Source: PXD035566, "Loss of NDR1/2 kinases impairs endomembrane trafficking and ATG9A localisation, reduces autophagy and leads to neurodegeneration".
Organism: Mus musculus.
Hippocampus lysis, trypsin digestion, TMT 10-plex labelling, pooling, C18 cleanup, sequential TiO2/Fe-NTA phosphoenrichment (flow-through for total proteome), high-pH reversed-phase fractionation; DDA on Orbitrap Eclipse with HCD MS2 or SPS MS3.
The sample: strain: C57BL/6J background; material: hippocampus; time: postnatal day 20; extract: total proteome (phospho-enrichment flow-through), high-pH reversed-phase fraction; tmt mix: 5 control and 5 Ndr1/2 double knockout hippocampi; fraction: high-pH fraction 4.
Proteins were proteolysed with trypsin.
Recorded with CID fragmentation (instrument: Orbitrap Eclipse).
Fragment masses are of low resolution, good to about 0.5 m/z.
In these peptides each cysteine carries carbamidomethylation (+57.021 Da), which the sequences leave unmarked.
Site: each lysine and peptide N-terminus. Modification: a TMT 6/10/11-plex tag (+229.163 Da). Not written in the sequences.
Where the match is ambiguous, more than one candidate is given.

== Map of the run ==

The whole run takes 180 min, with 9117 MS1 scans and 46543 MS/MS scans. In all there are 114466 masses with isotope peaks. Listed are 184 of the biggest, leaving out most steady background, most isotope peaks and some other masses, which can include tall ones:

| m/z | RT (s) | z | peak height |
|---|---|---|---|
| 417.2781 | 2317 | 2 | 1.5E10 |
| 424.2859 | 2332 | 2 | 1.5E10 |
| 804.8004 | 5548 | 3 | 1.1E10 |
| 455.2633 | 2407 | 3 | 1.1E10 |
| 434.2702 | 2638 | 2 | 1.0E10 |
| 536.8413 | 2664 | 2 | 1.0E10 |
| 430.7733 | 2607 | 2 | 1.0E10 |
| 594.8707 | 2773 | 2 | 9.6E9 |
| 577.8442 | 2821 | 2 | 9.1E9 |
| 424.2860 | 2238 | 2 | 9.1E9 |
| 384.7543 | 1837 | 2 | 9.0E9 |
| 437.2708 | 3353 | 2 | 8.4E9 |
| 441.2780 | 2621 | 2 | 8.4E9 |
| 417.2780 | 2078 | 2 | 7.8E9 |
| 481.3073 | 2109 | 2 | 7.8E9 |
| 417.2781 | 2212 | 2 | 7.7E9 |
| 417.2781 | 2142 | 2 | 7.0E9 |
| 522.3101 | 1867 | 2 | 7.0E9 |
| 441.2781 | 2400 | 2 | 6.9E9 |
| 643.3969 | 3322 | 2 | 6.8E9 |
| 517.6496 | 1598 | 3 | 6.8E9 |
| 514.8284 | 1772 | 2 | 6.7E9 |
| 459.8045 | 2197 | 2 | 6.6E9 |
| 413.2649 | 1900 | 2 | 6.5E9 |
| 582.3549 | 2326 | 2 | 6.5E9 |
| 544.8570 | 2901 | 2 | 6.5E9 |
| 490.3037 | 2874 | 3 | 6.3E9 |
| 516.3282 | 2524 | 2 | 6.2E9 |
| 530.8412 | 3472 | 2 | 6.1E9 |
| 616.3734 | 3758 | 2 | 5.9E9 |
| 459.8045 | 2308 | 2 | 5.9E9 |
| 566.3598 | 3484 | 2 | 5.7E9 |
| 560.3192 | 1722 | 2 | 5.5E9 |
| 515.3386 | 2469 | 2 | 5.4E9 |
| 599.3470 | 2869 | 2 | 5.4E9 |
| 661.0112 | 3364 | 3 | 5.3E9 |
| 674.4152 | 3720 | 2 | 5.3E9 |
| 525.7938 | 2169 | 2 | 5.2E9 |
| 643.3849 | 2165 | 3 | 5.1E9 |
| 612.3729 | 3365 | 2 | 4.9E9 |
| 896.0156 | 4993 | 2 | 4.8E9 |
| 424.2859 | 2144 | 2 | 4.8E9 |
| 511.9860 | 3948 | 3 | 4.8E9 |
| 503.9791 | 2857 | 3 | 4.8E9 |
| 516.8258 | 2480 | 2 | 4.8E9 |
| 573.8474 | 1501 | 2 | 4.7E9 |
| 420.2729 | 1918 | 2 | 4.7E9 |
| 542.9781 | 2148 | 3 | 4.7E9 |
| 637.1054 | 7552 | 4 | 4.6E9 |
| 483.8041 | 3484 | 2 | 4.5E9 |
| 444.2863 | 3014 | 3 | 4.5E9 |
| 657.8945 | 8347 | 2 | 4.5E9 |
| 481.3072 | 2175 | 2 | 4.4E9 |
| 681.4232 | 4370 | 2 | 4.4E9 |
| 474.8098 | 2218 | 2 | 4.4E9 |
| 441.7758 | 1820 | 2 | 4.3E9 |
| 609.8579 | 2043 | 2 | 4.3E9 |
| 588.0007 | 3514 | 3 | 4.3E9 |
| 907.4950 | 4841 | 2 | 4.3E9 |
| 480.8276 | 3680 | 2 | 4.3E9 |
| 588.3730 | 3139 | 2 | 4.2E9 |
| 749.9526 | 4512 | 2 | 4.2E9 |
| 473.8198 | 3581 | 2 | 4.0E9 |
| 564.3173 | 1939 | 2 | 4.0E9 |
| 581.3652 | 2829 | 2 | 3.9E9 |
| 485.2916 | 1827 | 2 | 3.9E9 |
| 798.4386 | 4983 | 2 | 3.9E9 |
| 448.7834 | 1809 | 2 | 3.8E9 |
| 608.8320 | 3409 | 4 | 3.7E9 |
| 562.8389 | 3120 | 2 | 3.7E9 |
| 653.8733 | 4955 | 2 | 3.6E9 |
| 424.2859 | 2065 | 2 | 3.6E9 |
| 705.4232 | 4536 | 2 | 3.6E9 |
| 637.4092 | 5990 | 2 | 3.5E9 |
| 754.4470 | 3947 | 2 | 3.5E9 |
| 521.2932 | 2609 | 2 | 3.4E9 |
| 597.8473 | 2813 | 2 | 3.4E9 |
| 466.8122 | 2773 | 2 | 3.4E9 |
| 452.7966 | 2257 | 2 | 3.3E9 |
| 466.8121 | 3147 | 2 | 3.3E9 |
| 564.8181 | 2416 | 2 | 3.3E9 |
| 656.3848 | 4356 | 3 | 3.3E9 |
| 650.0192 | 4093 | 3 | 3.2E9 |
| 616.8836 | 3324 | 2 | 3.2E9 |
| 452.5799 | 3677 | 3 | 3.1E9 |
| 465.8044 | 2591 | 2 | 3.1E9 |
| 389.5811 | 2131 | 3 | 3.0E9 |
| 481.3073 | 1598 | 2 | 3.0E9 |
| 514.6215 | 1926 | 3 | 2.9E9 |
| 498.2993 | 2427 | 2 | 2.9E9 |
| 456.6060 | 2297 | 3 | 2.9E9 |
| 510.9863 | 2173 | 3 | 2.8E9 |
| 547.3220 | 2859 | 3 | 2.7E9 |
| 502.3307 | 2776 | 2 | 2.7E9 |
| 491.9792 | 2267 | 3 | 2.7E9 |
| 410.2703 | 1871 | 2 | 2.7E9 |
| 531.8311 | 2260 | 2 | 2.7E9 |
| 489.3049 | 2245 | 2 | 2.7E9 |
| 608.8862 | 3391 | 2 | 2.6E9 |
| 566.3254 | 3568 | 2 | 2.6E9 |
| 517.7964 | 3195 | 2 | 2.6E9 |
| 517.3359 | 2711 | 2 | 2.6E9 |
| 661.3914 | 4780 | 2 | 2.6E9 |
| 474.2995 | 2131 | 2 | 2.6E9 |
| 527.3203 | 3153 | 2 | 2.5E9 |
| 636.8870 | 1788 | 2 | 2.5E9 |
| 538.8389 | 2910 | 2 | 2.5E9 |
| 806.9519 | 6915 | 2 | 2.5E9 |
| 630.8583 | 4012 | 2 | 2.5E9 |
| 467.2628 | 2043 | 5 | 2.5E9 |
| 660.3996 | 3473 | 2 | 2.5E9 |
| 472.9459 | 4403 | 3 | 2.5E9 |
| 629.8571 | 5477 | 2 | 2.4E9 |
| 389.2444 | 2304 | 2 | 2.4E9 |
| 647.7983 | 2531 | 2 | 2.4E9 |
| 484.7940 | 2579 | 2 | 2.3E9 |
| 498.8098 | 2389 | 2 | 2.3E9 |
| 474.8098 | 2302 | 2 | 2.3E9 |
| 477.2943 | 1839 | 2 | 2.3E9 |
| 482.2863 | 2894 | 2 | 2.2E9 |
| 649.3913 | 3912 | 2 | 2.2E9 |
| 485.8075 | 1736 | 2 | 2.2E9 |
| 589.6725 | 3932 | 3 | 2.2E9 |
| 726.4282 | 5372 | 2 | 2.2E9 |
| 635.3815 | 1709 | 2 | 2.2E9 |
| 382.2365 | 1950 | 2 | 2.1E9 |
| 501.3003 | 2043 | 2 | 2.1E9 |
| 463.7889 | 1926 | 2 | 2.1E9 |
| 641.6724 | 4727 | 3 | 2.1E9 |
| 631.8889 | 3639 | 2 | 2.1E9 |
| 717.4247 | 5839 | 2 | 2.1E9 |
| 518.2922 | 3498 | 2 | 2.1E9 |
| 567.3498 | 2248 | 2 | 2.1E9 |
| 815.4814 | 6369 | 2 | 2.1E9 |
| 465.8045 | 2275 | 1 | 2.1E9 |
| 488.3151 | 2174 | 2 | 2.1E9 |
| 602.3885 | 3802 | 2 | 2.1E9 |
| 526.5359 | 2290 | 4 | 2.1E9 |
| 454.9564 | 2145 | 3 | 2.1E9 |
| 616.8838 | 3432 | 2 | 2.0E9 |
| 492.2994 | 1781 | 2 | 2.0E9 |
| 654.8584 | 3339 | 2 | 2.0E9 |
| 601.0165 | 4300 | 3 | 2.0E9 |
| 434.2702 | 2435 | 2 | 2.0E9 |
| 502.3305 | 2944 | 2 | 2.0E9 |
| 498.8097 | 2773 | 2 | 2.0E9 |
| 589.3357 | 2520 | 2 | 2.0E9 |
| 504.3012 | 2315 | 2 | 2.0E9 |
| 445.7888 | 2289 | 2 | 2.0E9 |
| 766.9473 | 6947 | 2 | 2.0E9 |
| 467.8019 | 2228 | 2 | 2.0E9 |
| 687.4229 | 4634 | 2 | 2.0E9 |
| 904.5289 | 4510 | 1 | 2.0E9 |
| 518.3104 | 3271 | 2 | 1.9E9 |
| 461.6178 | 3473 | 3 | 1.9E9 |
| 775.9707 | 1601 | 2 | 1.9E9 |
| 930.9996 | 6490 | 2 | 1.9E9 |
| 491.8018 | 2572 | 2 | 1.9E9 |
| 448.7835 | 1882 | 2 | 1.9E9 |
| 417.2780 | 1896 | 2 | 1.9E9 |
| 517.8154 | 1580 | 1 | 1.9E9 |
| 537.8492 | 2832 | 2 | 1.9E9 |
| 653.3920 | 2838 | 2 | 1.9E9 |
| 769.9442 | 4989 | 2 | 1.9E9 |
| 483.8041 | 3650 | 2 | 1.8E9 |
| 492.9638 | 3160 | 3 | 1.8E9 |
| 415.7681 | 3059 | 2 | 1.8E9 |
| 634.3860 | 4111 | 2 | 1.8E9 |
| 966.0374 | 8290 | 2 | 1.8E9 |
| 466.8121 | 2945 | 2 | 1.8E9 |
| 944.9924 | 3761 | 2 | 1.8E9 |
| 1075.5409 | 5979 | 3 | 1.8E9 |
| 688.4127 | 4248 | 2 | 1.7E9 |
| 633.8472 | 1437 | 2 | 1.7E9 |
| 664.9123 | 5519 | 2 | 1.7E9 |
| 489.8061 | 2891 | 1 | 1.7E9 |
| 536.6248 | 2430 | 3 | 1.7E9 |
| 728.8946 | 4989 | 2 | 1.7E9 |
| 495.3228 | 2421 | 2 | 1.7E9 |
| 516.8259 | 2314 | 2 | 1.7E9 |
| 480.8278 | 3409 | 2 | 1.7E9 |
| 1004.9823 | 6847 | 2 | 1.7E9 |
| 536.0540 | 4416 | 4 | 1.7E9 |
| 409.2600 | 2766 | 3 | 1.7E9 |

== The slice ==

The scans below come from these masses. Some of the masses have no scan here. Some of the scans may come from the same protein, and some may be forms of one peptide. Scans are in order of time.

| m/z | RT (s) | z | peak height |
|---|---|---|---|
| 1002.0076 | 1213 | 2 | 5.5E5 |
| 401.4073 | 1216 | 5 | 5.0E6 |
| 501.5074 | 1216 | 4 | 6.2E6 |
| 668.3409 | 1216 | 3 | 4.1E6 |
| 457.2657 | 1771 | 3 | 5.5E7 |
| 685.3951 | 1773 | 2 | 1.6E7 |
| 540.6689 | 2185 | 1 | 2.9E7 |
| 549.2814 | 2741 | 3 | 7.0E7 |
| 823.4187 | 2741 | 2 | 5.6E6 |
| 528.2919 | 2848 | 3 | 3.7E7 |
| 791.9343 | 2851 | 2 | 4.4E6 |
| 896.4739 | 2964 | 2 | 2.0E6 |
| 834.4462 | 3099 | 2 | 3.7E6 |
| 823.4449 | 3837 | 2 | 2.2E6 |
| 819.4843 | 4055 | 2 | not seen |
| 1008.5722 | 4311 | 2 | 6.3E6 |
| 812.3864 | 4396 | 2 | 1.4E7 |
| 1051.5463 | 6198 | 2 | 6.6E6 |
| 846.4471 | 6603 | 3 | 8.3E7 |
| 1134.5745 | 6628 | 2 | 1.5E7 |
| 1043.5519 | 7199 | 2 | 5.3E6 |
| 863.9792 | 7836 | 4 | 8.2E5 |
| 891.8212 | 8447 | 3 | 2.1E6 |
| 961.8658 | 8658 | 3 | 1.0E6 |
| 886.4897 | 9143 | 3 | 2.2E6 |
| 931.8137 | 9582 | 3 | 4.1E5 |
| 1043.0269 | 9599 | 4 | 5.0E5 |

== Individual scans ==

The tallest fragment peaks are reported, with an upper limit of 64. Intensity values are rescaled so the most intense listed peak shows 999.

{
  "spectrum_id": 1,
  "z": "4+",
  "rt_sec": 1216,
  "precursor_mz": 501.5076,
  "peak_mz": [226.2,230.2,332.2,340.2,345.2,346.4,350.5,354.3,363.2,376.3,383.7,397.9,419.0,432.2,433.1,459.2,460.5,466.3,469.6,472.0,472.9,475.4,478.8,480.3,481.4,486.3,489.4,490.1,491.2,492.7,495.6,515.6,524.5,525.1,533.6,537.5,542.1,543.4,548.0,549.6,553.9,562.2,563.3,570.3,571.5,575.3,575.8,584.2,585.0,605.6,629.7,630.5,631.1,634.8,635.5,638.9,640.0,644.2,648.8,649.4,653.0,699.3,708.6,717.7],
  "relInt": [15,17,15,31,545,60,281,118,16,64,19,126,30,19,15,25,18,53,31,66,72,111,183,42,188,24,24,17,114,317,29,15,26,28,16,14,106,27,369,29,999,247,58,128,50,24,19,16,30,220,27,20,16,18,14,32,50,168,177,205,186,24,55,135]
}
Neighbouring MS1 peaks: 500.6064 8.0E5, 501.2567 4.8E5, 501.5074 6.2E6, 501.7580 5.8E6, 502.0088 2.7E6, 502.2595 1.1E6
Assigned peaks:
| m/z | ion |
|---|---|
| 376.3 | y1 |
| 491.2 | y2 |
| 699.3 | y4 |
| 350.5 | y4^2+ |
| 605.6 | y9^2+ |
| 648.8 | y10^2+ |
| 717.7 | y11^2+ |
| 478.8 | y11^3+ |
| 553.9 | y13^3+ |
| 345.2 | b1 |
| 570.3 | b3 |
| 354.3 | b4^2+ |
| 653.0 | b10^2+ |
| 481.4 | b11^3+ |
| 562.2 | y3 or y8^2+ |
Peptide call: DPQHSSNATHHADK
Confidence: 99%
Source protein: Anion exchange protein (Slc4a4, E9Q8N8)

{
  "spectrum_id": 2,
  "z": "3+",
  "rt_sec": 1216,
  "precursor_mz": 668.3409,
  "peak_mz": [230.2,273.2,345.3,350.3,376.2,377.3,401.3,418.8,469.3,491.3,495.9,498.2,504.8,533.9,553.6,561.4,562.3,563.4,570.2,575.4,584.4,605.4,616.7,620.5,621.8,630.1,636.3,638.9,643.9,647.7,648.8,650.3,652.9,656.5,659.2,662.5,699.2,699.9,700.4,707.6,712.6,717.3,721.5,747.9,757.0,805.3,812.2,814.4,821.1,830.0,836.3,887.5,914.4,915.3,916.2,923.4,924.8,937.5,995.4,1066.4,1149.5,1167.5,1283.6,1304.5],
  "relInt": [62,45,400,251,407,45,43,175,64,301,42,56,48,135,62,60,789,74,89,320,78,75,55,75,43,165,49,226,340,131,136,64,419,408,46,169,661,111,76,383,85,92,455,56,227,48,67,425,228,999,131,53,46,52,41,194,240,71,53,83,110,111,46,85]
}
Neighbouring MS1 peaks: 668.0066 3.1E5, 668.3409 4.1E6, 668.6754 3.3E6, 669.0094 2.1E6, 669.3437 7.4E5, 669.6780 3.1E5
The same neutral mass as scan 1, at another charge and at about the same time. Shared peaks include scan 1's b10^2+, y1, y2, y4, y4^2+, y9^2+, y10^2+ and y11^2+.
Assigned peaks:
| m/z | ion |
|---|---|
| 376.2 | y1 |
| 491.3 | y2 |
| 562.3 | y3 |
| 699.2 | y4 |
| 350.3 | y4^2+ |
| 836.3 | y5 |
| 418.8 | y5^2+ |
| 937.5 | y6 |
| 469.3 | y6^2+ |
| 504.8 | y7^2+ |
| 605.4 | y9^2+ |
| 648.8 | y10^2+ |
| 717.3 | y11^2+ |
| 830.0 | y13^2+ |
| 345.3 | b1 |
| 570.2 | b3 |
| 995.4 | b7 |
| 498.2 | b7^2+ |
| 1066.4 | b8 |
| 533.9 | b8^2+ |
| 1167.5 | b9 |
| 584.4 | b9^2+ |
| 1304.5 | b10 |
| 652.9 | b10^2+ |
| 721.5 | b11^2+ |
| 757.0 | b12^2+ |
| 814.4 | b13^2+ |
| 495.9 | y7-18^2+ |
| 821.1 | y13-18^2+ |
| 1149.5 | b9-18 |
| 575.4 | b9-18^2+ |
| 643.9 | b10-18^2+ |
| 712.6 | b11-18^2+ |
| 747.9 | b12-18^2+ |
| 805.3 | b13-18^2+ |
| 662.5 | parent-18^3+ |
| 377.3 | y1 iso1 |
| 563.4 | y3 iso1 |
Peptide call: DPQHSSNATHHADK
Confidence: 99%
Source protein: Anion exchange protein (Slc4a4, E9Q8N8)

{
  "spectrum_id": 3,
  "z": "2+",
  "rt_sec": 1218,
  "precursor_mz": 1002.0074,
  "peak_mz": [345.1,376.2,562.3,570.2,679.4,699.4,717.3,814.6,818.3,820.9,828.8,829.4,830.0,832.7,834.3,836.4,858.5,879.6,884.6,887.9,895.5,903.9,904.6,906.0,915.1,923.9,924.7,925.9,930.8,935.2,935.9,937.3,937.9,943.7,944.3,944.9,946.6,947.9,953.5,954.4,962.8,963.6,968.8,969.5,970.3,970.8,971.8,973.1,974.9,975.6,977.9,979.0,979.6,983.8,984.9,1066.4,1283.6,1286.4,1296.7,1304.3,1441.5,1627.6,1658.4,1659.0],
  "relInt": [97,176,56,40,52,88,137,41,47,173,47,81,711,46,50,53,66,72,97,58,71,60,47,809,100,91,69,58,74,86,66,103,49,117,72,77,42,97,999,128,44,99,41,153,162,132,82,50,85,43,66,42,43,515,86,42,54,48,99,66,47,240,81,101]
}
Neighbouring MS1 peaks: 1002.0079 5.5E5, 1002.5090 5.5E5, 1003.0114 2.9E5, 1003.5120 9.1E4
The same neutral mass as scan 2, at another charge and at about the same time. Recurring here: that scan's b10, y1, y3, y4, y5, y6, y11^2+ and y13^2+.
Assigned peaks:
| m/z | ion |
|---|---|
| 376.2 | y1 |
| 562.3 | y3 |
| 699.4 | y4 |
| 836.4 | y5 |
| 937.3 | y6 |
| 1296.7 | y10 |
| 717.3 | y11^2+ |
| 1659.0 | y13 |
| 830.0 | y13^2+ |
| 345.1 | b1 |
| 570.2 | b3 |
| 1066.4 | b8 |
| 1304.3 | b10 |
| 1441.5 | b11 |
| 1627.6 | b13 |
| 818.3 | y5-18 |
| 820.9 | y13-18^2+ |
| 1286.4 | b10-18 |
| 679.4 | a4 |
Peptide call: DPQHSSNATHHADK
Confidence: 99%
Source protein: Anion exchange protein (Slc4a4, E9Q8N8)

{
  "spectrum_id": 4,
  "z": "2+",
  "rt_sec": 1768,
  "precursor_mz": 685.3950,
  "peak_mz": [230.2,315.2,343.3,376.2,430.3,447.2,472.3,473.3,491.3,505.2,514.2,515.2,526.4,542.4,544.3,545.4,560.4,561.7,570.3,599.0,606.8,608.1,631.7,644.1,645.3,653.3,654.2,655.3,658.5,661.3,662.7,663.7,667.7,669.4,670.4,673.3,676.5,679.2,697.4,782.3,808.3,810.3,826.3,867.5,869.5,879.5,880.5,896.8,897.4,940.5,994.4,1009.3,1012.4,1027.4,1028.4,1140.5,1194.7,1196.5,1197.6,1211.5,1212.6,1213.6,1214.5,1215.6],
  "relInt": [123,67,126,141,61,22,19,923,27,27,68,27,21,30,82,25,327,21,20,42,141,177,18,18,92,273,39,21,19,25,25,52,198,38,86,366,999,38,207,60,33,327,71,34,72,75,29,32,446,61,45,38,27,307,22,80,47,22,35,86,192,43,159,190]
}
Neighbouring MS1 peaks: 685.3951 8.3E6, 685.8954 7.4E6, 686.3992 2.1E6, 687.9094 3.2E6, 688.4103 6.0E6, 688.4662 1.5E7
Assigned peaks:
| m/z | ion |
|---|---|
| 376.2 | y1 |
| 473.3 | y2 |
| 560.4 | y3 |
| 697.4 | y4 |
| 940.5 | y6 |
| 1027.4 | y7 |
| 514.2 | y7^2+ |
| 343.3 | b1 |
| 430.3 | b2 |
| 544.3 | b3 |
| 673.3 | b4 |
| 810.3 | b5 |
| 897.4 | b6 |
| 994.4 | b7 |
| 879.5 | b6-18 |
| 315.2 | a1 |
| 645.3 | a4 |
| 869.5 | a6 |
| 676.5 | parent-18^2+ |
| 545.4 | b3 iso1 |
| 1028.4 | y7 iso1 |
Peptide call: ISNEHSPK
Confidence: 99%
Source protein: Disks large-associated protein 1 (Dlgap1, Q9D415)

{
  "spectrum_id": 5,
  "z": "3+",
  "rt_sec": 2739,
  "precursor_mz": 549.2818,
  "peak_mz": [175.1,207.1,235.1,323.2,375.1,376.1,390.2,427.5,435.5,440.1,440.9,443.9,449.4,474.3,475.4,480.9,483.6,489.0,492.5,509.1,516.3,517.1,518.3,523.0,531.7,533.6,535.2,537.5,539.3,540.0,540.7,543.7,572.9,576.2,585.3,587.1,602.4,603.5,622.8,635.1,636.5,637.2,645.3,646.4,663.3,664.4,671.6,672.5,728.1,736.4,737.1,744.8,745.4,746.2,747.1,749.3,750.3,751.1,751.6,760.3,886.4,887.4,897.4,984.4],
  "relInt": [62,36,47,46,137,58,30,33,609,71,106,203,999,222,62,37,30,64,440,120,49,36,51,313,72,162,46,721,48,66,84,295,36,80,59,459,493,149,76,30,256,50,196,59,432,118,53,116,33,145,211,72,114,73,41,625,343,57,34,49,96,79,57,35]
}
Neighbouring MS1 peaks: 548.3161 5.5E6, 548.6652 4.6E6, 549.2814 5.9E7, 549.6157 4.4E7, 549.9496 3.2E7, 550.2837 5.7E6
Assigned peaks:
| m/z | ion |
|---|---|
| 175.1 | y1 |
| 375.1 | y3 |
| 474.3 | y4 |
| 602.4 | y5 |
| 749.3 | y6 |
| 886.4 | y7 |
| 443.9 | y7^2+ |
| 492.5 | y8^2+ |
| 390.2 | b1 |
| 576.2 | b3 |
| 663.3 | b4 |
| 760.3 | b5 |
| 897.4 | b6 |
| 449.4 | b6^2+ |
| 523.0 | b7^2+ |
| 587.1 | b8^2+ |
| 636.5 | b9^2+ |
| 736.4 | b11^2+ |
| 645.3 | b4-18 |
| 543.7 | parent-18^3+ |
| 475.4 | y4 iso1 |
| 603.5 | y5 iso1 |
| 646.4 | b4-18 iso1 |
| 664.4 | b4 iso1 |
| 750.3 | y6 iso1 |
Peptide call: CVSSPHFQVAER
Confidence: 99%
Source protein: Serine/threonine-protein phosphatase 2A 56 kDa regulatory subunit (Ppp2r5d, Q7TNL5) (or a close relative)

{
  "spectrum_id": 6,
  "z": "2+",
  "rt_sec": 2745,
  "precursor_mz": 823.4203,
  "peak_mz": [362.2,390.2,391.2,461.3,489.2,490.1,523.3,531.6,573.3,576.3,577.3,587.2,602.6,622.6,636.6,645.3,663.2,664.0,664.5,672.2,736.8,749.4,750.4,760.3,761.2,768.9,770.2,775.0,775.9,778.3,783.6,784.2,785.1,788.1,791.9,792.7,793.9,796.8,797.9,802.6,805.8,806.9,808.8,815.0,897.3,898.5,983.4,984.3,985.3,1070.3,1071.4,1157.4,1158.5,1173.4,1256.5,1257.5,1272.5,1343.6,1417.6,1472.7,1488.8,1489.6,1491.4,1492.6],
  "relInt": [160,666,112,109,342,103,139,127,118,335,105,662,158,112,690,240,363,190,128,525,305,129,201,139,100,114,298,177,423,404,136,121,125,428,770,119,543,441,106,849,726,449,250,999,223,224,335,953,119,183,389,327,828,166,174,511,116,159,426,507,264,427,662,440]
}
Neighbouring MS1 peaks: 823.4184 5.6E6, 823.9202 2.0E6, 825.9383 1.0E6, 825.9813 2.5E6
The same neutral mass as scan 5, at another charge and at about the same time. Shared peaks include that scan's b1, b3, b4, b5, b6 and y6.
Assigned peaks:
| m/z | ion |
|---|---|
| 749.4 | y6 |
| 983.4 | y8 |
| 1070.3 | y9 |
| 1157.4 | y10 |
| 1256.5 | y11 |
| 390.2 | b1 |
| 489.2 | b2 |
| 576.3 | b3 |
| 663.2 | b4 |
| 760.3 | b5 |
| 897.3 | b6 |
| 645.3 | b4-18 |
| 362.2 | a1 |
| 461.3 | a2 |
| 391.2 | b1 iso1 |
| 490.1 | b2 iso1 |
| 577.3 | b3 iso1 |
Peptide call: CVSSPHFQVAER
Confidence: 99%
Source protein: Serine/threonine-protein phosphatase 2A 56 kDa regulatory subunit (Ppp2r5d, Q7TNL5) (or a close relative)

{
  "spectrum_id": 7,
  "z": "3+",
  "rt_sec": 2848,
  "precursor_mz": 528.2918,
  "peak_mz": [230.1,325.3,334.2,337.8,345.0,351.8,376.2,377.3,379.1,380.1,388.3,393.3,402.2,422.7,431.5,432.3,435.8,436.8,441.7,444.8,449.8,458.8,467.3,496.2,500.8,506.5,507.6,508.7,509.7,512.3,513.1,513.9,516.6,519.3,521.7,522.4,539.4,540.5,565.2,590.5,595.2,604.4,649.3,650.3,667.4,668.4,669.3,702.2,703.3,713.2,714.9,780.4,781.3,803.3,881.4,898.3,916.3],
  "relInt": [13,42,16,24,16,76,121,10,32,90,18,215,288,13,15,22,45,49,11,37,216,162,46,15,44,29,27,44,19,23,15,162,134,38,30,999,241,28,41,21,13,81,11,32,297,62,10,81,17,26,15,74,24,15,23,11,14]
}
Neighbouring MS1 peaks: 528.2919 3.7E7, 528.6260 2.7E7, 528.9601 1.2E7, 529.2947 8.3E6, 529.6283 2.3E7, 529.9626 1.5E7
Assigned peaks:
| m/z | ion |
|---|---|
| 376.2 | y1 |
| 539.4 | y2 |
| 667.4 | y3 |
| 780.4 | y4 |
| 881.4 | y5 |
| 402.2 | b2 |
| 565.2 | b3 |
| 702.2 | b4 |
| 351.8 | b4^2+ |
| 458.8 | b6^2+ |
| 604.4 | b8^2+ |
| 650.3 | y3-17 |
| 432.3 | y5-18^2+ |
| 500.8 | y6-18^2+ |
| 393.3 | b5-18^2+ |
| 449.8 | b6-18^2+ |
| 513.9 | b7-18^2+ |
| 522.4 | parent-18^3+ |
| 377.3 | y1 iso1 |
| 540.5 | y2 iso1 |
| 668.4 | y3 iso1 |
| 703.3 | b4 iso1 |
| 781.3 | y4 iso1 |
Peptide call: DGYHTLQYK
Confidence: 99%
Source protein: Disks large-associated protein 1 (Dlgap1, Q9D415)

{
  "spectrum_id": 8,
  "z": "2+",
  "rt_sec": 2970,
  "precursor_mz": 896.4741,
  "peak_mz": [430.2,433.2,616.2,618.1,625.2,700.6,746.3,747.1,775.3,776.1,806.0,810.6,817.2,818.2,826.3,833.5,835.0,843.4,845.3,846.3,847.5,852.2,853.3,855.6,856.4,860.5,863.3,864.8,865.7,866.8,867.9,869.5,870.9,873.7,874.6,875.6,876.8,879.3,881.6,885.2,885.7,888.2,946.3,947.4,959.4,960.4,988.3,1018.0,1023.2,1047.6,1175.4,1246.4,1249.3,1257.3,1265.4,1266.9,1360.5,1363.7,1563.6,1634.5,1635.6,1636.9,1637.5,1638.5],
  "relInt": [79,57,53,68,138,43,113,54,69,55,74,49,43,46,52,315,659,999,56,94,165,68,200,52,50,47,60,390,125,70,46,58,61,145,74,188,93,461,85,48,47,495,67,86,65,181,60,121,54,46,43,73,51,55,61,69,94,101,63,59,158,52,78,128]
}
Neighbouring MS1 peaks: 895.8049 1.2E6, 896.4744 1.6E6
Assigned peaks:
| m/z | ion |
|---|---|
| 433.2 | y2 |
| 746.3 | y6 |
| 833.5 | y7 |
| 625.2 | y11^2+ |
| 430.2 | b2 |
| 775.3 | b5 |
| 846.3 | b6 |
| 959.4 | b7 |
| 747.1 | y6 iso1 |
Peptide call: AENCAALSGAANGK
Confidence: 99%
Source protein: Tetranectin (Clec3b, P43025)

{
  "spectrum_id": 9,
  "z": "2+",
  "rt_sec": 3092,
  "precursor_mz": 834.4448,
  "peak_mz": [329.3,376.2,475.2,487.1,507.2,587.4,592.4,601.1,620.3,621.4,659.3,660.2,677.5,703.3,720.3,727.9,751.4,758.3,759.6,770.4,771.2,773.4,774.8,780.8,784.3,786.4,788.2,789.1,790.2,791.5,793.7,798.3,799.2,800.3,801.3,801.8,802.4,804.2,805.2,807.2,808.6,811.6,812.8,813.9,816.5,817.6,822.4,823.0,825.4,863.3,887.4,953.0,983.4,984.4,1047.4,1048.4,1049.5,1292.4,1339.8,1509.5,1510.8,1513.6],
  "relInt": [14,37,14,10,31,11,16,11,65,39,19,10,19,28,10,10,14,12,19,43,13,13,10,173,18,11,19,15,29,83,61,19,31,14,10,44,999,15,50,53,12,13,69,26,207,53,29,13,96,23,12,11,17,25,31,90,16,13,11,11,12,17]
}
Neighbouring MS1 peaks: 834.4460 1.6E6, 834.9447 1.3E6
Assigned peaks:
| m/z | ion |
|---|---|
| 376.2 | y1 |
| 805.2 | y5 |
| 863.3 | b6 |
| 825.4 | parent-18^2+ |
Peptide call: ASVNM[Oxidation]DQAMVK
Confidence: 90%
Source protein: Disks large-associated protein 1 (Dlgap1, Q9D415)

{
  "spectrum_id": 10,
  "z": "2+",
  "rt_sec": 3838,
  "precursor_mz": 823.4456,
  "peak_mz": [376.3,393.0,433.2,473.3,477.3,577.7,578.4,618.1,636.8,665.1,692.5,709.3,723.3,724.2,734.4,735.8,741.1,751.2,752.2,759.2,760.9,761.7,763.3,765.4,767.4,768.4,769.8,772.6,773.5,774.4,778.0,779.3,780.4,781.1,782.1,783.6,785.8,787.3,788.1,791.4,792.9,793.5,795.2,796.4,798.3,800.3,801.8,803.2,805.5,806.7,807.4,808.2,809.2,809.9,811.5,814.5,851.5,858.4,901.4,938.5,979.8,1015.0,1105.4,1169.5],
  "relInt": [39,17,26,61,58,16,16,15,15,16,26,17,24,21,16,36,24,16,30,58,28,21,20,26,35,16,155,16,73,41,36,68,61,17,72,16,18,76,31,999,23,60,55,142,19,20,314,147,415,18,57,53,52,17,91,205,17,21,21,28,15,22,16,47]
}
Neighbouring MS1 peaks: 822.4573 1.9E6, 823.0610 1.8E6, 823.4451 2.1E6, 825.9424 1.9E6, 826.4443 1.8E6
Assigned peaks:
| m/z | ion |
|---|---|
| 376.3 | y1 |
| 477.3 | y2 |
| 779.3 | b5 |
| 1169.5 | b8 |
| 814.5 | parent-18^2+ |
Peptide call: YSSIVM[Oxidation]QDTK
Confidence: 55%
Source protein: Armadillo-like helical domain-containing protein 3 (Armh3, Q6PD19), if the peptide is right

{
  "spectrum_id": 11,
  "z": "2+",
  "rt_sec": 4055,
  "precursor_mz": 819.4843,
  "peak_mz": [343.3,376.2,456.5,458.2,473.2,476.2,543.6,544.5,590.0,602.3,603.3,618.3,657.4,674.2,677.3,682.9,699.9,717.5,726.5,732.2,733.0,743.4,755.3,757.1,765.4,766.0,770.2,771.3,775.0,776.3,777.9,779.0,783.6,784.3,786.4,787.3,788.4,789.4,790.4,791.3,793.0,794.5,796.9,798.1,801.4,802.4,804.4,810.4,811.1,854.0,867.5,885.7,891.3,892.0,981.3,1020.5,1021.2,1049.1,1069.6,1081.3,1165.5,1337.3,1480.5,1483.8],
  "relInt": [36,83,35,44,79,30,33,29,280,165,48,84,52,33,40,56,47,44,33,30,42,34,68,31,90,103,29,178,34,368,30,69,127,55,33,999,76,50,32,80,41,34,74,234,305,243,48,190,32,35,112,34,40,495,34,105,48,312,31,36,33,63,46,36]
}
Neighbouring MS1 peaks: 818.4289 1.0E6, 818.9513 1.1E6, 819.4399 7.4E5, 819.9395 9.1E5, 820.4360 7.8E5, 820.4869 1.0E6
Assigned peaks:
| m/z | ion |
|---|---|
| 376.2 | y1 |
| 473.2 | y2 |
| 867.5 | y6 |
| 981.3 | y7 |
| 343.3 | b1 |
| 657.4 | b4 |
| 771.3 | b5 |
| 1165.5 | b9 |
| 743.4 | a5 |
| 810.4 | parent-18^2+ |
Peptide call: LQSVNPPEAPK
Confidence: 90%
Source protein: G-patch domain and KOW motifs-containing protein (Gpkow, Q56A08)

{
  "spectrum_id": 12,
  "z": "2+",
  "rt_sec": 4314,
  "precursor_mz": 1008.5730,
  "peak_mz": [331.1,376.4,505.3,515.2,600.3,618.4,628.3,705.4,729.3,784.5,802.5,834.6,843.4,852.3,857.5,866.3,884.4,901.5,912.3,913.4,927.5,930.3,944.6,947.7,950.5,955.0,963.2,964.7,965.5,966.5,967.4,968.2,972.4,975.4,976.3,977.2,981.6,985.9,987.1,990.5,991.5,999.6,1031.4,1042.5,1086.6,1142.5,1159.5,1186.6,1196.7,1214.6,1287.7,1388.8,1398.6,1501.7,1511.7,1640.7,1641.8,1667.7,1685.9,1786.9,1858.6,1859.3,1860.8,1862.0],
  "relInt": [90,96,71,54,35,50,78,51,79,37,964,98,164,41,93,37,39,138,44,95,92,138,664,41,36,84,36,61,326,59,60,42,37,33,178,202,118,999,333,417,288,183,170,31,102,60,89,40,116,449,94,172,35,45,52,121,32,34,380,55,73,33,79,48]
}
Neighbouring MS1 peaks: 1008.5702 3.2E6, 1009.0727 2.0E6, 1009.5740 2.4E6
Assigned peaks:
| m/z | ion |
|---|---|
| 376.4 | y1 |
| 505.3 | y2 |
| 618.4 | y3 |
| 705.4 | y4 |
| 802.5 | y5 |
| 930.3 | y6 |
| 1031.4 | y7 |
| 1159.5 | y8 |
| 1287.7 | y9 |
| 1388.8 | y10 |
| 1501.7 | y11 |
| 1685.9 | y13 |
| 843.4 | y13^2+ |
| 331.1 | b1 |
| 515.2 | b3 |
| 628.3 | b4 |
| 729.3 | b5 |
| 857.5 | b6 |
| 1086.6 | b8 |
| 1214.6 | b9 |
| 1398.6 | b11 |
| 1511.7 | b12 |
| 1640.7 | b13 |
| 784.5 | y5-18 |
| 913.4 | y6-17 |
| 834.6 | y13-18^2+ |
| 967.4 | b7-18 |
| 1196.7 | b9-18 |
| 1186.6 | a9 |
| 999.6 | parent-18^2+ |
| 1641.8 | b13 iso1 |
Peptide call: TPSLTQQTQPSLEK
Confidence: 99%
Source protein: Serine/threonine-protein kinase WNK2 (Wnk2, Q3UH66)

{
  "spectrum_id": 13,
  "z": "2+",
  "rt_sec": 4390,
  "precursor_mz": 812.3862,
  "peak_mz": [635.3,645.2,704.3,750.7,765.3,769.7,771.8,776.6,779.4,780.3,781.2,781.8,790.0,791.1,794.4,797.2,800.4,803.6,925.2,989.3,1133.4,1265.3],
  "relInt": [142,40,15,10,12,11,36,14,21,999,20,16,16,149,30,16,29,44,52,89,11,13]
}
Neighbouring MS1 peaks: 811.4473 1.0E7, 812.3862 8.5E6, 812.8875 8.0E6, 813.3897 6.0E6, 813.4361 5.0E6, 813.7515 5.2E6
Assigned peaks:
| m/z | ion |
|---|---|
| 635.3 | y5 |
| 989.3 | b6 |
Peptide call: NM[Oxidation]GYYDYISPR
Confidence: 90%
Source protein: 2-oxoglutarate dehydrogenase-like, mitochondrial (Ogdhl, B2RXT3)

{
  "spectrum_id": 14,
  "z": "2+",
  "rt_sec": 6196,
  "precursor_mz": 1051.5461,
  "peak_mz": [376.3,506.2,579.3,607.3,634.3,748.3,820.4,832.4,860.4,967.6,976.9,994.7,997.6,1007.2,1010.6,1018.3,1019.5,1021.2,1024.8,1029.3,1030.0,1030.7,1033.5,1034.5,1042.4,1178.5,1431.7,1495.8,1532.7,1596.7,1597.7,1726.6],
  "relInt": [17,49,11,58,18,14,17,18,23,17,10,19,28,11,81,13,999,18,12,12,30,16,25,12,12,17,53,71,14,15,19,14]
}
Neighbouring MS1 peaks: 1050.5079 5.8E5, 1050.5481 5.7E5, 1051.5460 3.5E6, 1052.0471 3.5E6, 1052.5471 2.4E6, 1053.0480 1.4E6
Assigned peaks:
| m/z | ion |
|---|---|
| 634.3 | y3 |
| 820.4 | y5 |
| 1495.8 | y11 |
| 506.2 | b2 |
| 607.3 | b3 |
| 860.4 | b6 |
| 1597.7 | b12 |
Peptide call: FETPGVM[Oxidation]QFSVEEK
Confidence: 99%
Source protein: 2-oxoglutarate dehydrogenase-like, mitochondrial (Ogdhl, B2RXT3)

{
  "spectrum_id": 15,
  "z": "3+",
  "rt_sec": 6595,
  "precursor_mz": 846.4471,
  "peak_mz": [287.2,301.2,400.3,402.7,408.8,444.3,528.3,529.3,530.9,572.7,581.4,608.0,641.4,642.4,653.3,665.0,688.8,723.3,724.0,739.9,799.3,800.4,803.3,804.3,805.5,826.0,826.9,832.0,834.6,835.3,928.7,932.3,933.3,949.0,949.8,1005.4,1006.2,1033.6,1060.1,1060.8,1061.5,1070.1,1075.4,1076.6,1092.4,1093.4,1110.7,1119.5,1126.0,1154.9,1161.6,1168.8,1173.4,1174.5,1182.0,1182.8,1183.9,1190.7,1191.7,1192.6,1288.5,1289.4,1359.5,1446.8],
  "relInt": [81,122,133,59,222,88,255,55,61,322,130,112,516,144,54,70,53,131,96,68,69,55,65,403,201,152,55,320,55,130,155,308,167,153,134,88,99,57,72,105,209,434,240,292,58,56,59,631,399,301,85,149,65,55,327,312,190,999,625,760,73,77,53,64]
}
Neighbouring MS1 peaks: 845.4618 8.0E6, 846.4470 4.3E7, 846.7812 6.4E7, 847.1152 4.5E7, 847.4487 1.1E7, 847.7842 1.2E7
Assigned peaks:
| m/z | ion |
|---|---|
| 444.3 | y3 |
| 287.2 | y4^2+ |
| 408.8 | y6^2+ |
| 1092.4 | y8 |
| 653.3 | y10^2+ |
| 688.8 | y11^2+ |
| 803.3 | y13^2+ |
| 949.0 | y15^2+ |
| 1005.4 | y16^2+ |
| 1119.5 | y18^2+ |
| 301.2 | b1 |
| 400.3 | b2 |
| 528.3 | b3 |
| 641.4 | b4 |
| 804.3 | b5 |
| 932.3 | b6 |
| 1161.6 | b8 |
| 581.4 | b8^2+ |
| 723.3 | b11^2+ |
| 1126.0 | b17^2+ |
| 1182.0 | b18^2+ |
| 799.3 | y6-17 |
| 1075.4 | y8-17 |
| 608.0 | b9-18^2+ |
| 1060.8 | b7 or y17-18^2+ |
| 529.3 | b3 iso1 |
| 642.4 | b4 iso1 |
| 933.3 | b6 iso1 |
Peptide call: AVQLYQQTANVFENEERLR
Confidence: 99%
Source protein: Gamma-soluble NSF attachment protein (Napg, Q9CWZ7)

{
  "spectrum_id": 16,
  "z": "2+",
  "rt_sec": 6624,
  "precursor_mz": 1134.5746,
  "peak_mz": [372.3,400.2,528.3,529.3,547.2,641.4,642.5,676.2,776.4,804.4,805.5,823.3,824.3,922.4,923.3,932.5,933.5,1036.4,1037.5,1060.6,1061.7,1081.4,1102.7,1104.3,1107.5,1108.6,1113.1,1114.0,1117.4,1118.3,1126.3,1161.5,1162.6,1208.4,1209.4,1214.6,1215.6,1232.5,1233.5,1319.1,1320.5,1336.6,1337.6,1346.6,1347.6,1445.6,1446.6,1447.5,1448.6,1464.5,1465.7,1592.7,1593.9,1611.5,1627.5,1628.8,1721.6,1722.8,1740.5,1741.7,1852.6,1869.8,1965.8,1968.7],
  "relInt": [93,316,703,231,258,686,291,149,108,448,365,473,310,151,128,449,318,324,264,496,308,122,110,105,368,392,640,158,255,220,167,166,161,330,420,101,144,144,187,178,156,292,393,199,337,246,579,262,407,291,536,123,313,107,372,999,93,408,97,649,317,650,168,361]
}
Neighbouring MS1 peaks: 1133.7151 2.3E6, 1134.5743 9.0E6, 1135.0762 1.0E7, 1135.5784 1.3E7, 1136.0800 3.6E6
Relative to scan 15, this peptide measures about 269.18 Da lighter. The peaks in common include scan 15's b2, b3, b4, b5, b6 and b8. Shifted by that mass: scan 15's y8 to 823.3 (y6 here).
Assigned peaks:
| m/z | ion |
|---|---|
| 547.2 | y4 |
| 676.2 | y5 |
| 823.3 | y6 |
| 922.4 | y7 |
| 1036.4 | y8 |
| 1107.5 | y9 |
| 1208.4 | y10 |
| 1336.6 | y11 |
| 1464.5 | y12 |
| 1627.5 | y13 |
| 400.2 | b2 |
| 528.3 | b3 |
| 641.4 | b4 |
| 804.4 | b5 |
| 932.5 | b6 |
| 1060.6 | b7 |
| 1161.5 | b8 |
| 1232.5 | b9 |
| 1346.6 | b10 |
| 1445.6 | b11 |
| 1592.7 | b12 |
| 1214.6 | b9-18 |
| 1215.6 | b9-17 |
| 372.3 | a2 |
| 776.4 | a5 |
| 529.3 | b3 iso1 |
| 642.5 | b4 iso1 |
| 824.3 | y6 iso1 |
| 933.5 | b6 iso1 |
| 1037.5 | y8 iso1 |
| 1061.7 | b7 iso1 |
Peptide call: AVQLYQQTANVFENEER
Confidence: 99%
Source protein: Gamma-soluble NSF attachment protein (Napg, Q9CWZ7)

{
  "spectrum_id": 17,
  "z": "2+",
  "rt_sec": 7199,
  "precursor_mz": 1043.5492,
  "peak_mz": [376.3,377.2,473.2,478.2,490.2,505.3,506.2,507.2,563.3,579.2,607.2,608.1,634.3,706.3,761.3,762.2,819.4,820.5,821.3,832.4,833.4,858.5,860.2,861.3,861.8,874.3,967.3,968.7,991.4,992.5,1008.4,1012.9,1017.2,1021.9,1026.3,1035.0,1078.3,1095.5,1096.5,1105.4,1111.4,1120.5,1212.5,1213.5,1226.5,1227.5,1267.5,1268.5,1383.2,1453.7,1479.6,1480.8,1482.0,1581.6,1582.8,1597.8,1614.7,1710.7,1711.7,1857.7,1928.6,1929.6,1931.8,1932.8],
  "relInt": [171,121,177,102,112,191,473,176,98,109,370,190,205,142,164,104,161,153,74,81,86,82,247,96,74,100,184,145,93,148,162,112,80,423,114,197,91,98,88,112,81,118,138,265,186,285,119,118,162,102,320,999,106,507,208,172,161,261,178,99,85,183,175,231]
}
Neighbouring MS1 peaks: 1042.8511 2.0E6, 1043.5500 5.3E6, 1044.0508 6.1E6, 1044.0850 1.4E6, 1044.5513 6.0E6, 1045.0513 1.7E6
Against scan 14, this peptide measures about 15.99 Da lighter. The peaks in common include that scan's b2, b3, b6 and y3. Shifted by that mass: scan 14's b12 to 1581.6, y11 to 1479.6.
Assigned peaks:
| m/z | ion |
|---|---|
| 376.3 | y1 |
| 505.3 | y2 |
| 634.3 | y3 |
| 967.3 | y6 |
| 1095.5 | y7 |
| 1226.5 | y8 |
| 1479.6 | y11 |
| 506.2 | b2 |
| 607.2 | b3 |
| 761.3 | b5 |
| 860.2 | b6 |
| 991.4 | b7 |
| 1581.6 | b12 |
| 1710.7 | b13 |
| 1078.3 | y7-17 |
| 478.2 | a2 |
| 579.2 | a3 |
| 832.4 | a6 |
| 507.2 | b2 iso1 |
| 608.1 | b3 iso1 |
| 762.2 | b5 iso1 |
| 861.3 | b6 iso1 |
| 1582.8 | b12 iso1 |
| 1711.7 | b13 iso1 |
Peptide call: FETPGVMQFSVEEK
Confidence: 99%
Source protein: 2-oxoglutarate dehydrogenase-like, mitochondrial (Ogdhl, B2RXT3)

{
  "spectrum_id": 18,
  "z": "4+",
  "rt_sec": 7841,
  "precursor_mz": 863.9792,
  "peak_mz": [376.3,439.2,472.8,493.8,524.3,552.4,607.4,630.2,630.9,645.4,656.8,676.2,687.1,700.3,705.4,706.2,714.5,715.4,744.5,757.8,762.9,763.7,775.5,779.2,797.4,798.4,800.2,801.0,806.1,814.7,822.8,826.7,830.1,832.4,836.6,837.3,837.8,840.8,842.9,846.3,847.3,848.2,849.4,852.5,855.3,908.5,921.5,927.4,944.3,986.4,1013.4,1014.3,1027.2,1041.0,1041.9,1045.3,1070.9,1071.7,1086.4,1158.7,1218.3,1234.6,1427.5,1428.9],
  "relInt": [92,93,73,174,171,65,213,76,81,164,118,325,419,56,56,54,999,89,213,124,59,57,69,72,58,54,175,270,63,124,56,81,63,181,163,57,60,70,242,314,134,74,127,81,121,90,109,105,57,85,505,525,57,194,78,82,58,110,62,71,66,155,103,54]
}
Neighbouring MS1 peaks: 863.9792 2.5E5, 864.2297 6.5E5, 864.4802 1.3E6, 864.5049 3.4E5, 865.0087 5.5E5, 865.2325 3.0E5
Assigned peaks:
| m/z | ion |
|---|---|
| 376.3 | y1 |
| 524.3 | y7^2+ |
| 687.1 | y10^2+ |
| 801.0 | y12^2+ |
| 921.5 | y14^2+ |
| 1013.4 | y16^2+ |
| 676.2 | y16^3+ |
| 1234.6 | y20^2+ |
| 986.4 | b7 |
| 493.8 | b7^2+ |
| 607.4 | b9^2+ |
| 656.8 | b10^2+ |
| 762.9 | b12^2+ |
| 927.4 | b15^2+ |
| 1041.0 | b17^2+ |
| 797.4 | b13-18^2+ |
| 714.5 | b11^2+ or y17^3+ |
| 744.5 | y11^2+ or a5 |
Peptide call: LRSVSVDLNVDPSLQIDIPDALSERDK
Confidence: 90%
Source protein: Sorting nexin-5 (Snx5, Q9D8U8)

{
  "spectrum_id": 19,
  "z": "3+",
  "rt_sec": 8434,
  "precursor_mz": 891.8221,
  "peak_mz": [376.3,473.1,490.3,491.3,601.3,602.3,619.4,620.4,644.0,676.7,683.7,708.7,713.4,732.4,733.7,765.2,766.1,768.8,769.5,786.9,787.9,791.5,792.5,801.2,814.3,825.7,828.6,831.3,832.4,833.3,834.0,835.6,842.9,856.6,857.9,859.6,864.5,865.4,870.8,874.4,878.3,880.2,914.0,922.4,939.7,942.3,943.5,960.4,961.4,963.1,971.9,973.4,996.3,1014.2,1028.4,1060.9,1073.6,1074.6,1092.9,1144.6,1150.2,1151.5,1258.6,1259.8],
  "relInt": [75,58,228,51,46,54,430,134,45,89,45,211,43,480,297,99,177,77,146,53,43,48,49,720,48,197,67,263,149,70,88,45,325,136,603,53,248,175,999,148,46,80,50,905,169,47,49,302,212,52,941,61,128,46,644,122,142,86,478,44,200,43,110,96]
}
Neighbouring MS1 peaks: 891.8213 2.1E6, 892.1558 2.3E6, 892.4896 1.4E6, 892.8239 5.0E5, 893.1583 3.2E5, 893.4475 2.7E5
Assigned peaks:
| m/z | ion |
|---|---|
| 376.3 | y1 |
| 490.3 | y2 |
| 619.4 | y3 |
| 732.4 | y4 |
| 831.3 | y5 |
| 960.4 | y6 |
| 1073.6 | y7 |
| 1258.6 | y9 |
| 842.9 | y13^2+ |
| 713.4 | b4 |
| 644.0 | b9^2+ |
| 708.7 | b10^2+ |
| 765.2 | b11^2+ |
| 801.2 | b12^2+ |
| 857.9 | b13^2+ |
| 922.4 | b14^2+ |
| 971.9 | b15^2+ |
| 1028.4 | b16^2+ |
| 1092.9 | b17^2+ |
| 601.3 | y3-18 |
| 602.3 | y3-17 |
| 943.5 | y6-17 |
| 834.0 | y13-18^2+ |
| 491.3 | y2 iso1 |
| 620.4 | y3 iso1 |
| 832.4 | y5 iso1 |
| 961.4 | y6 iso1 |
| 1074.6 | y7 iso1 |
| 1259.8 | y9 iso1 |
Peptide call: REVVEM[Oxidation]SPLENAIEVLENK
Confidence: 99%
Source protein: Dedicator of cytokinesis protein 4 (Dock4, P59764)

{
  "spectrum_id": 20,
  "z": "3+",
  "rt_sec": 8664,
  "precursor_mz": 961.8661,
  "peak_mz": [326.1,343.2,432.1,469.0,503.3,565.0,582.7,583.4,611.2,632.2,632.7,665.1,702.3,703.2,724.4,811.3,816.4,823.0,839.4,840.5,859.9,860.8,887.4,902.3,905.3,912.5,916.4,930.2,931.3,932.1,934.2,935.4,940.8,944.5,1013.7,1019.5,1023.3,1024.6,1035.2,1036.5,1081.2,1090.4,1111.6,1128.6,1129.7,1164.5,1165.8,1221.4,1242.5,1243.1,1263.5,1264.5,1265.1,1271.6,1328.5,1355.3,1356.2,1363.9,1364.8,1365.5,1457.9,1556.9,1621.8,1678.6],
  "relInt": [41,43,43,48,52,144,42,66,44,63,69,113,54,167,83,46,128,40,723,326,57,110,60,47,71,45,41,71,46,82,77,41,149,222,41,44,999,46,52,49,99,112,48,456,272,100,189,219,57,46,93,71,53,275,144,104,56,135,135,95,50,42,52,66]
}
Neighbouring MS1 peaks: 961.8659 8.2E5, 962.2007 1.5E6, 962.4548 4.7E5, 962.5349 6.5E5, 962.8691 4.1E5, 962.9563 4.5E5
Assigned peaks: no assignments
Peptide call: unidentified

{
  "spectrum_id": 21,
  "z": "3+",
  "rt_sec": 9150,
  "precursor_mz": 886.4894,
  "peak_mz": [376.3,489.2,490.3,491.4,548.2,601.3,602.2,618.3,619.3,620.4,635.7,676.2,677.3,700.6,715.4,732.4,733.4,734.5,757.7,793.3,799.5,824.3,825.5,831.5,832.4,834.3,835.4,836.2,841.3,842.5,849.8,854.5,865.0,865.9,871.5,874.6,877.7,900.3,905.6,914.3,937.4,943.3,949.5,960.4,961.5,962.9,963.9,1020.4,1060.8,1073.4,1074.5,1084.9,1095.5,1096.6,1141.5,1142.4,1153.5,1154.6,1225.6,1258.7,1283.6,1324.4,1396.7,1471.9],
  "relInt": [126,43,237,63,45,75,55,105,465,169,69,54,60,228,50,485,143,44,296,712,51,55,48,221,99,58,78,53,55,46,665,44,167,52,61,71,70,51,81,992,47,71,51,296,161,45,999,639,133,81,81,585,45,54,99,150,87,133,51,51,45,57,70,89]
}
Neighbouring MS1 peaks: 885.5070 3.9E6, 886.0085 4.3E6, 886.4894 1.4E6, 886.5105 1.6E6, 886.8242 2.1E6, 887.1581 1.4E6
Against scan 19, the neutral mass is about 16.00 Da lighter. The peaks in common include that scan's y1, y2, y3, y4, y5, y6 and y9. Shifted by that mass, divided by the ion's charge: scan 19's b10^2+ to 700.6, b11^2+ to 757.7, b12^2+ to 793.3, b13^2+ to 849.8, b14^2+ to 914.3.
Assigned peaks:
| m/z | ion |
|---|---|
| 376.3 | y1 |
| 490.3 | y2 |
| 619.3 | y3 |
| 732.4 | y4 |
| 831.5 | y5 |
| 960.4 | y6 |
| 1258.7 | y9 |
| 799.5 | y12^2+ |
| 700.6 | b10^2+ |
| 757.7 | b11^2+ |
| 793.3 | b12^2+ |
| 849.8 | b13^2+ |
| 914.3 | b14^2+ |
| 963.9 | b15^2+ |
| 1020.4 | b16^2+ |
| 1084.9 | b17^2+ |
| 1141.5 | b18^2+ |
| 601.3 | y3-18 |
| 715.4 | y4-17 |
| 491.4 | y2 iso1 |
| 620.4 | y3 iso1 |
| 733.4 | y4 iso1 |
| 832.4 | y5 iso1 |
| 961.5 | y6 iso1 |
Peptide call: REVVEMSPLENAIEVLENK
Confidence: 99%
Source protein: Dedicator of cytokinesis protein 4 (Dock4, P59764)

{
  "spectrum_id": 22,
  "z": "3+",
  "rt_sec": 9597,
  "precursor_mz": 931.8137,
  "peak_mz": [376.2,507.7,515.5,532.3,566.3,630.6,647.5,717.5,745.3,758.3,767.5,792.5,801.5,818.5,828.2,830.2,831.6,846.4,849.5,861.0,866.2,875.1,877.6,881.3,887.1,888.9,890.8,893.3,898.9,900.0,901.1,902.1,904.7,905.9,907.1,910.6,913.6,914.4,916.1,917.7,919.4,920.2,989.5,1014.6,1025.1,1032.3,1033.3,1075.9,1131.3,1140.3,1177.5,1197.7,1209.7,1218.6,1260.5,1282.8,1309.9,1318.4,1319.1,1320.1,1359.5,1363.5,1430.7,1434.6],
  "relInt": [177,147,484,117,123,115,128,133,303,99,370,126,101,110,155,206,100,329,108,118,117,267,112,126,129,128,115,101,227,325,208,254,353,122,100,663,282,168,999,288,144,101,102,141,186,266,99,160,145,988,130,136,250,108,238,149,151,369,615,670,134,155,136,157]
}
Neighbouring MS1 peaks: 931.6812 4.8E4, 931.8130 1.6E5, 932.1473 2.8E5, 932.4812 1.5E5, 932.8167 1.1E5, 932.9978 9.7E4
Assigned peaks:
| m/z | ion |
|---|---|
| 376.2 | y1 |
| 532.3 | y2 |
| 647.5 | y3 |
| 1177.5 | y7 |
| 1363.5 | y8 |
| 1434.6 | y9 |
| 767.5 | y10^2+ |
| 881.3 | y12^2+ |
| 1025.1 | y14^2+ |
| 1140.3 | y16^2+ |
| 1197.7 | y17^2+ |
| 515.5 | b3 |
| 745.3 | b5 |
| 846.4 | b6 |
| 1032.3 | b7 |
| 1260.5 | b9 |
| 1359.5 | b10 |
| 1430.7 | b11 |
| 888.9 | b13^2+ |
| 1209.7 | b18^2+ |
| 1033.3 | b7 iso1 |
Peptide call: GLDTETWVEVAWCELQDRK
Confidence: 99%
Source protein: Serine/threonine-protein kinase WNK2 (Wnk2, Q3UH66) (or a close relative)

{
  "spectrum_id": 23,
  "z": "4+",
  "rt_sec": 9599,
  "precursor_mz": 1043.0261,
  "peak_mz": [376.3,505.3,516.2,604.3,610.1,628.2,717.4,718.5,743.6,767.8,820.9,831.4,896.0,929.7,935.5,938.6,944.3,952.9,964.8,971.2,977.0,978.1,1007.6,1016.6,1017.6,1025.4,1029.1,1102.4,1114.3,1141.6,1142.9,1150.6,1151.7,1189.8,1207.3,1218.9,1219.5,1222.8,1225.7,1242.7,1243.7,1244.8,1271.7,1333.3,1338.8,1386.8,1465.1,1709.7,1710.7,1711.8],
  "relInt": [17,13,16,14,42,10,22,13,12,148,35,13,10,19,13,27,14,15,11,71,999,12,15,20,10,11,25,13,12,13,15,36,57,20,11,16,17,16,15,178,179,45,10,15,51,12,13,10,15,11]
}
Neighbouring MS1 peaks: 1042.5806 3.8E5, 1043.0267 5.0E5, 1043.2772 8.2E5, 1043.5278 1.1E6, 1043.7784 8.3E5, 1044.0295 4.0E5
Assigned peaks:
| m/z | ion |
|---|---|
| 717.4 | y4 |
| 1016.6 | y6 |
| 1242.7 | y8 |
| 820.9 | y18^3+ |
| 767.8 | b18^3+ |
| 977.0 | b24^3+ |
| 1151.7 | b28^3+ |
| 718.5 | y4 iso1 |
| 1017.6 | y6 iso1 |
Peptide call: NGDGFVSLEEFLGDYRRDPTANEDPEWILVEK
Confidence: 90%
Source protein: Reticulocalbin-2 (Rcn2, Q8BP92)

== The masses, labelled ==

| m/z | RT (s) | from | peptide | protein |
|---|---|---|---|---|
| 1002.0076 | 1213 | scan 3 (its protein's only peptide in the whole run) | DPQHSSNATHHADK | Slc4a4 (rests on one peptide) |
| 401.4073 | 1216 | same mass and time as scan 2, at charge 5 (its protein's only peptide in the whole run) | DPQHSSNATHHADK | Slc4a4 (rests on one peptide) |
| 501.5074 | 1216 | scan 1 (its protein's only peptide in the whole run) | DPQHSSNATHHADK | Slc4a4 (rests on one peptide) |
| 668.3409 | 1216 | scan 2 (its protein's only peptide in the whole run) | DPQHSSNATHHADK | Slc4a4 (rests on one peptide) |
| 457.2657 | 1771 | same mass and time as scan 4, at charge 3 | ISNEHSPK | Dlgap1 |
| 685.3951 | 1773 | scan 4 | ISNEHSPK | Dlgap1 |
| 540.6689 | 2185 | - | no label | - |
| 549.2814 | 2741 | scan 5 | CVSSPHFQVAER | Ppp2r5d (or a close relative) |
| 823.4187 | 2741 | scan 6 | CVSSPHFQVAER | Ppp2r5d (or a close relative) |
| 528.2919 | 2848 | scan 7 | DGYHTLQYK | Dlgap1 |
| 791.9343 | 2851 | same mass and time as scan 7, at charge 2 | DGYHTLQYK | Dlgap1 |
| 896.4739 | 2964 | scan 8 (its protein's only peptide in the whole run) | AENCAALSGAANGK | Clec3b (rests on one peptide) |
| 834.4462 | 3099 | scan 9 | ASVNM[Oxidation]DQAMVK | Dlgap1 |
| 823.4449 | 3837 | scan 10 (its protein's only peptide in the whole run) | YSSIVM[Oxidation]QDTK (uncertain) | Armh3, if the peptide is right (rests on one peptide) |
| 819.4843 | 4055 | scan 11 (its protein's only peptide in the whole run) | LQSVNPPEAPK | Gpkow (rests on one peptide) |
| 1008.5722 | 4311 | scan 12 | TPSLTQQTQPSLEK | Wnk2 |
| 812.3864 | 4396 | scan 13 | NM[Oxidation]GYYDYISPR | Ogdhl |
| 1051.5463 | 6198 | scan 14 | FETPGVM[Oxidation]QFSVEEK | Ogdhl |
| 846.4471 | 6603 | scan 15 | AVQLYQQTANVFENEERLR | Napg |
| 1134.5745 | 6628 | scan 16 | AVQLYQQTANVFENEER | Napg |
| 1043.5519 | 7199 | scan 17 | FETPGVMQFSVEEK | Ogdhl |
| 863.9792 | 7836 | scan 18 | LRSVSVDLNVDPSLQIDIPDALSERDK | Snx5 |
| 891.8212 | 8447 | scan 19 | REVVEM[Oxidation]SPLENAIEVLENK | Dock4 |
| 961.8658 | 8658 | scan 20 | no label | - |
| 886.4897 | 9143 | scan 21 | REVVEMSPLENAIEVLENK | Dock4 |
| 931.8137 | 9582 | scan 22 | GLDTETWVEVAWCELQDRK | Wnk2 (or a close relative) |
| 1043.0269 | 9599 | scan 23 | NGDGFVSLEEFLGDYRRDPTANEDPEWILVEK | Rcn2 |

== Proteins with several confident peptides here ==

- Scans 4, 7 and 9: 3 peptides of Disks large-associated protein 1 (Dlgap1, Q9D415). These scans cover residues 116-124, 301-311 and 398-405 of its 992 residues.
- Scans 12 and 22: 2 peptides of Serine/threonine-protein kinase WNK2 (Wnk2, Q3UH66). These scans cover residues 212-230 and 1556-1569 of its 2149 residues. 1 of the peptides could also come from a close relative.
- Scans 13, 14 and 17: 2 peptides of 2-oxoglutarate dehydrogenase-like, mitochondrial (Ogdhl, B2RXT3). These scans cover residues 225-238 and 948-958 of its 1010 residues.
- Scans 15 and 16: 2 peptides of Gamma-soluble NSF attachment protein (Napg, Q9CWZ7). These scans cover residues 133-151 of its 312 residues.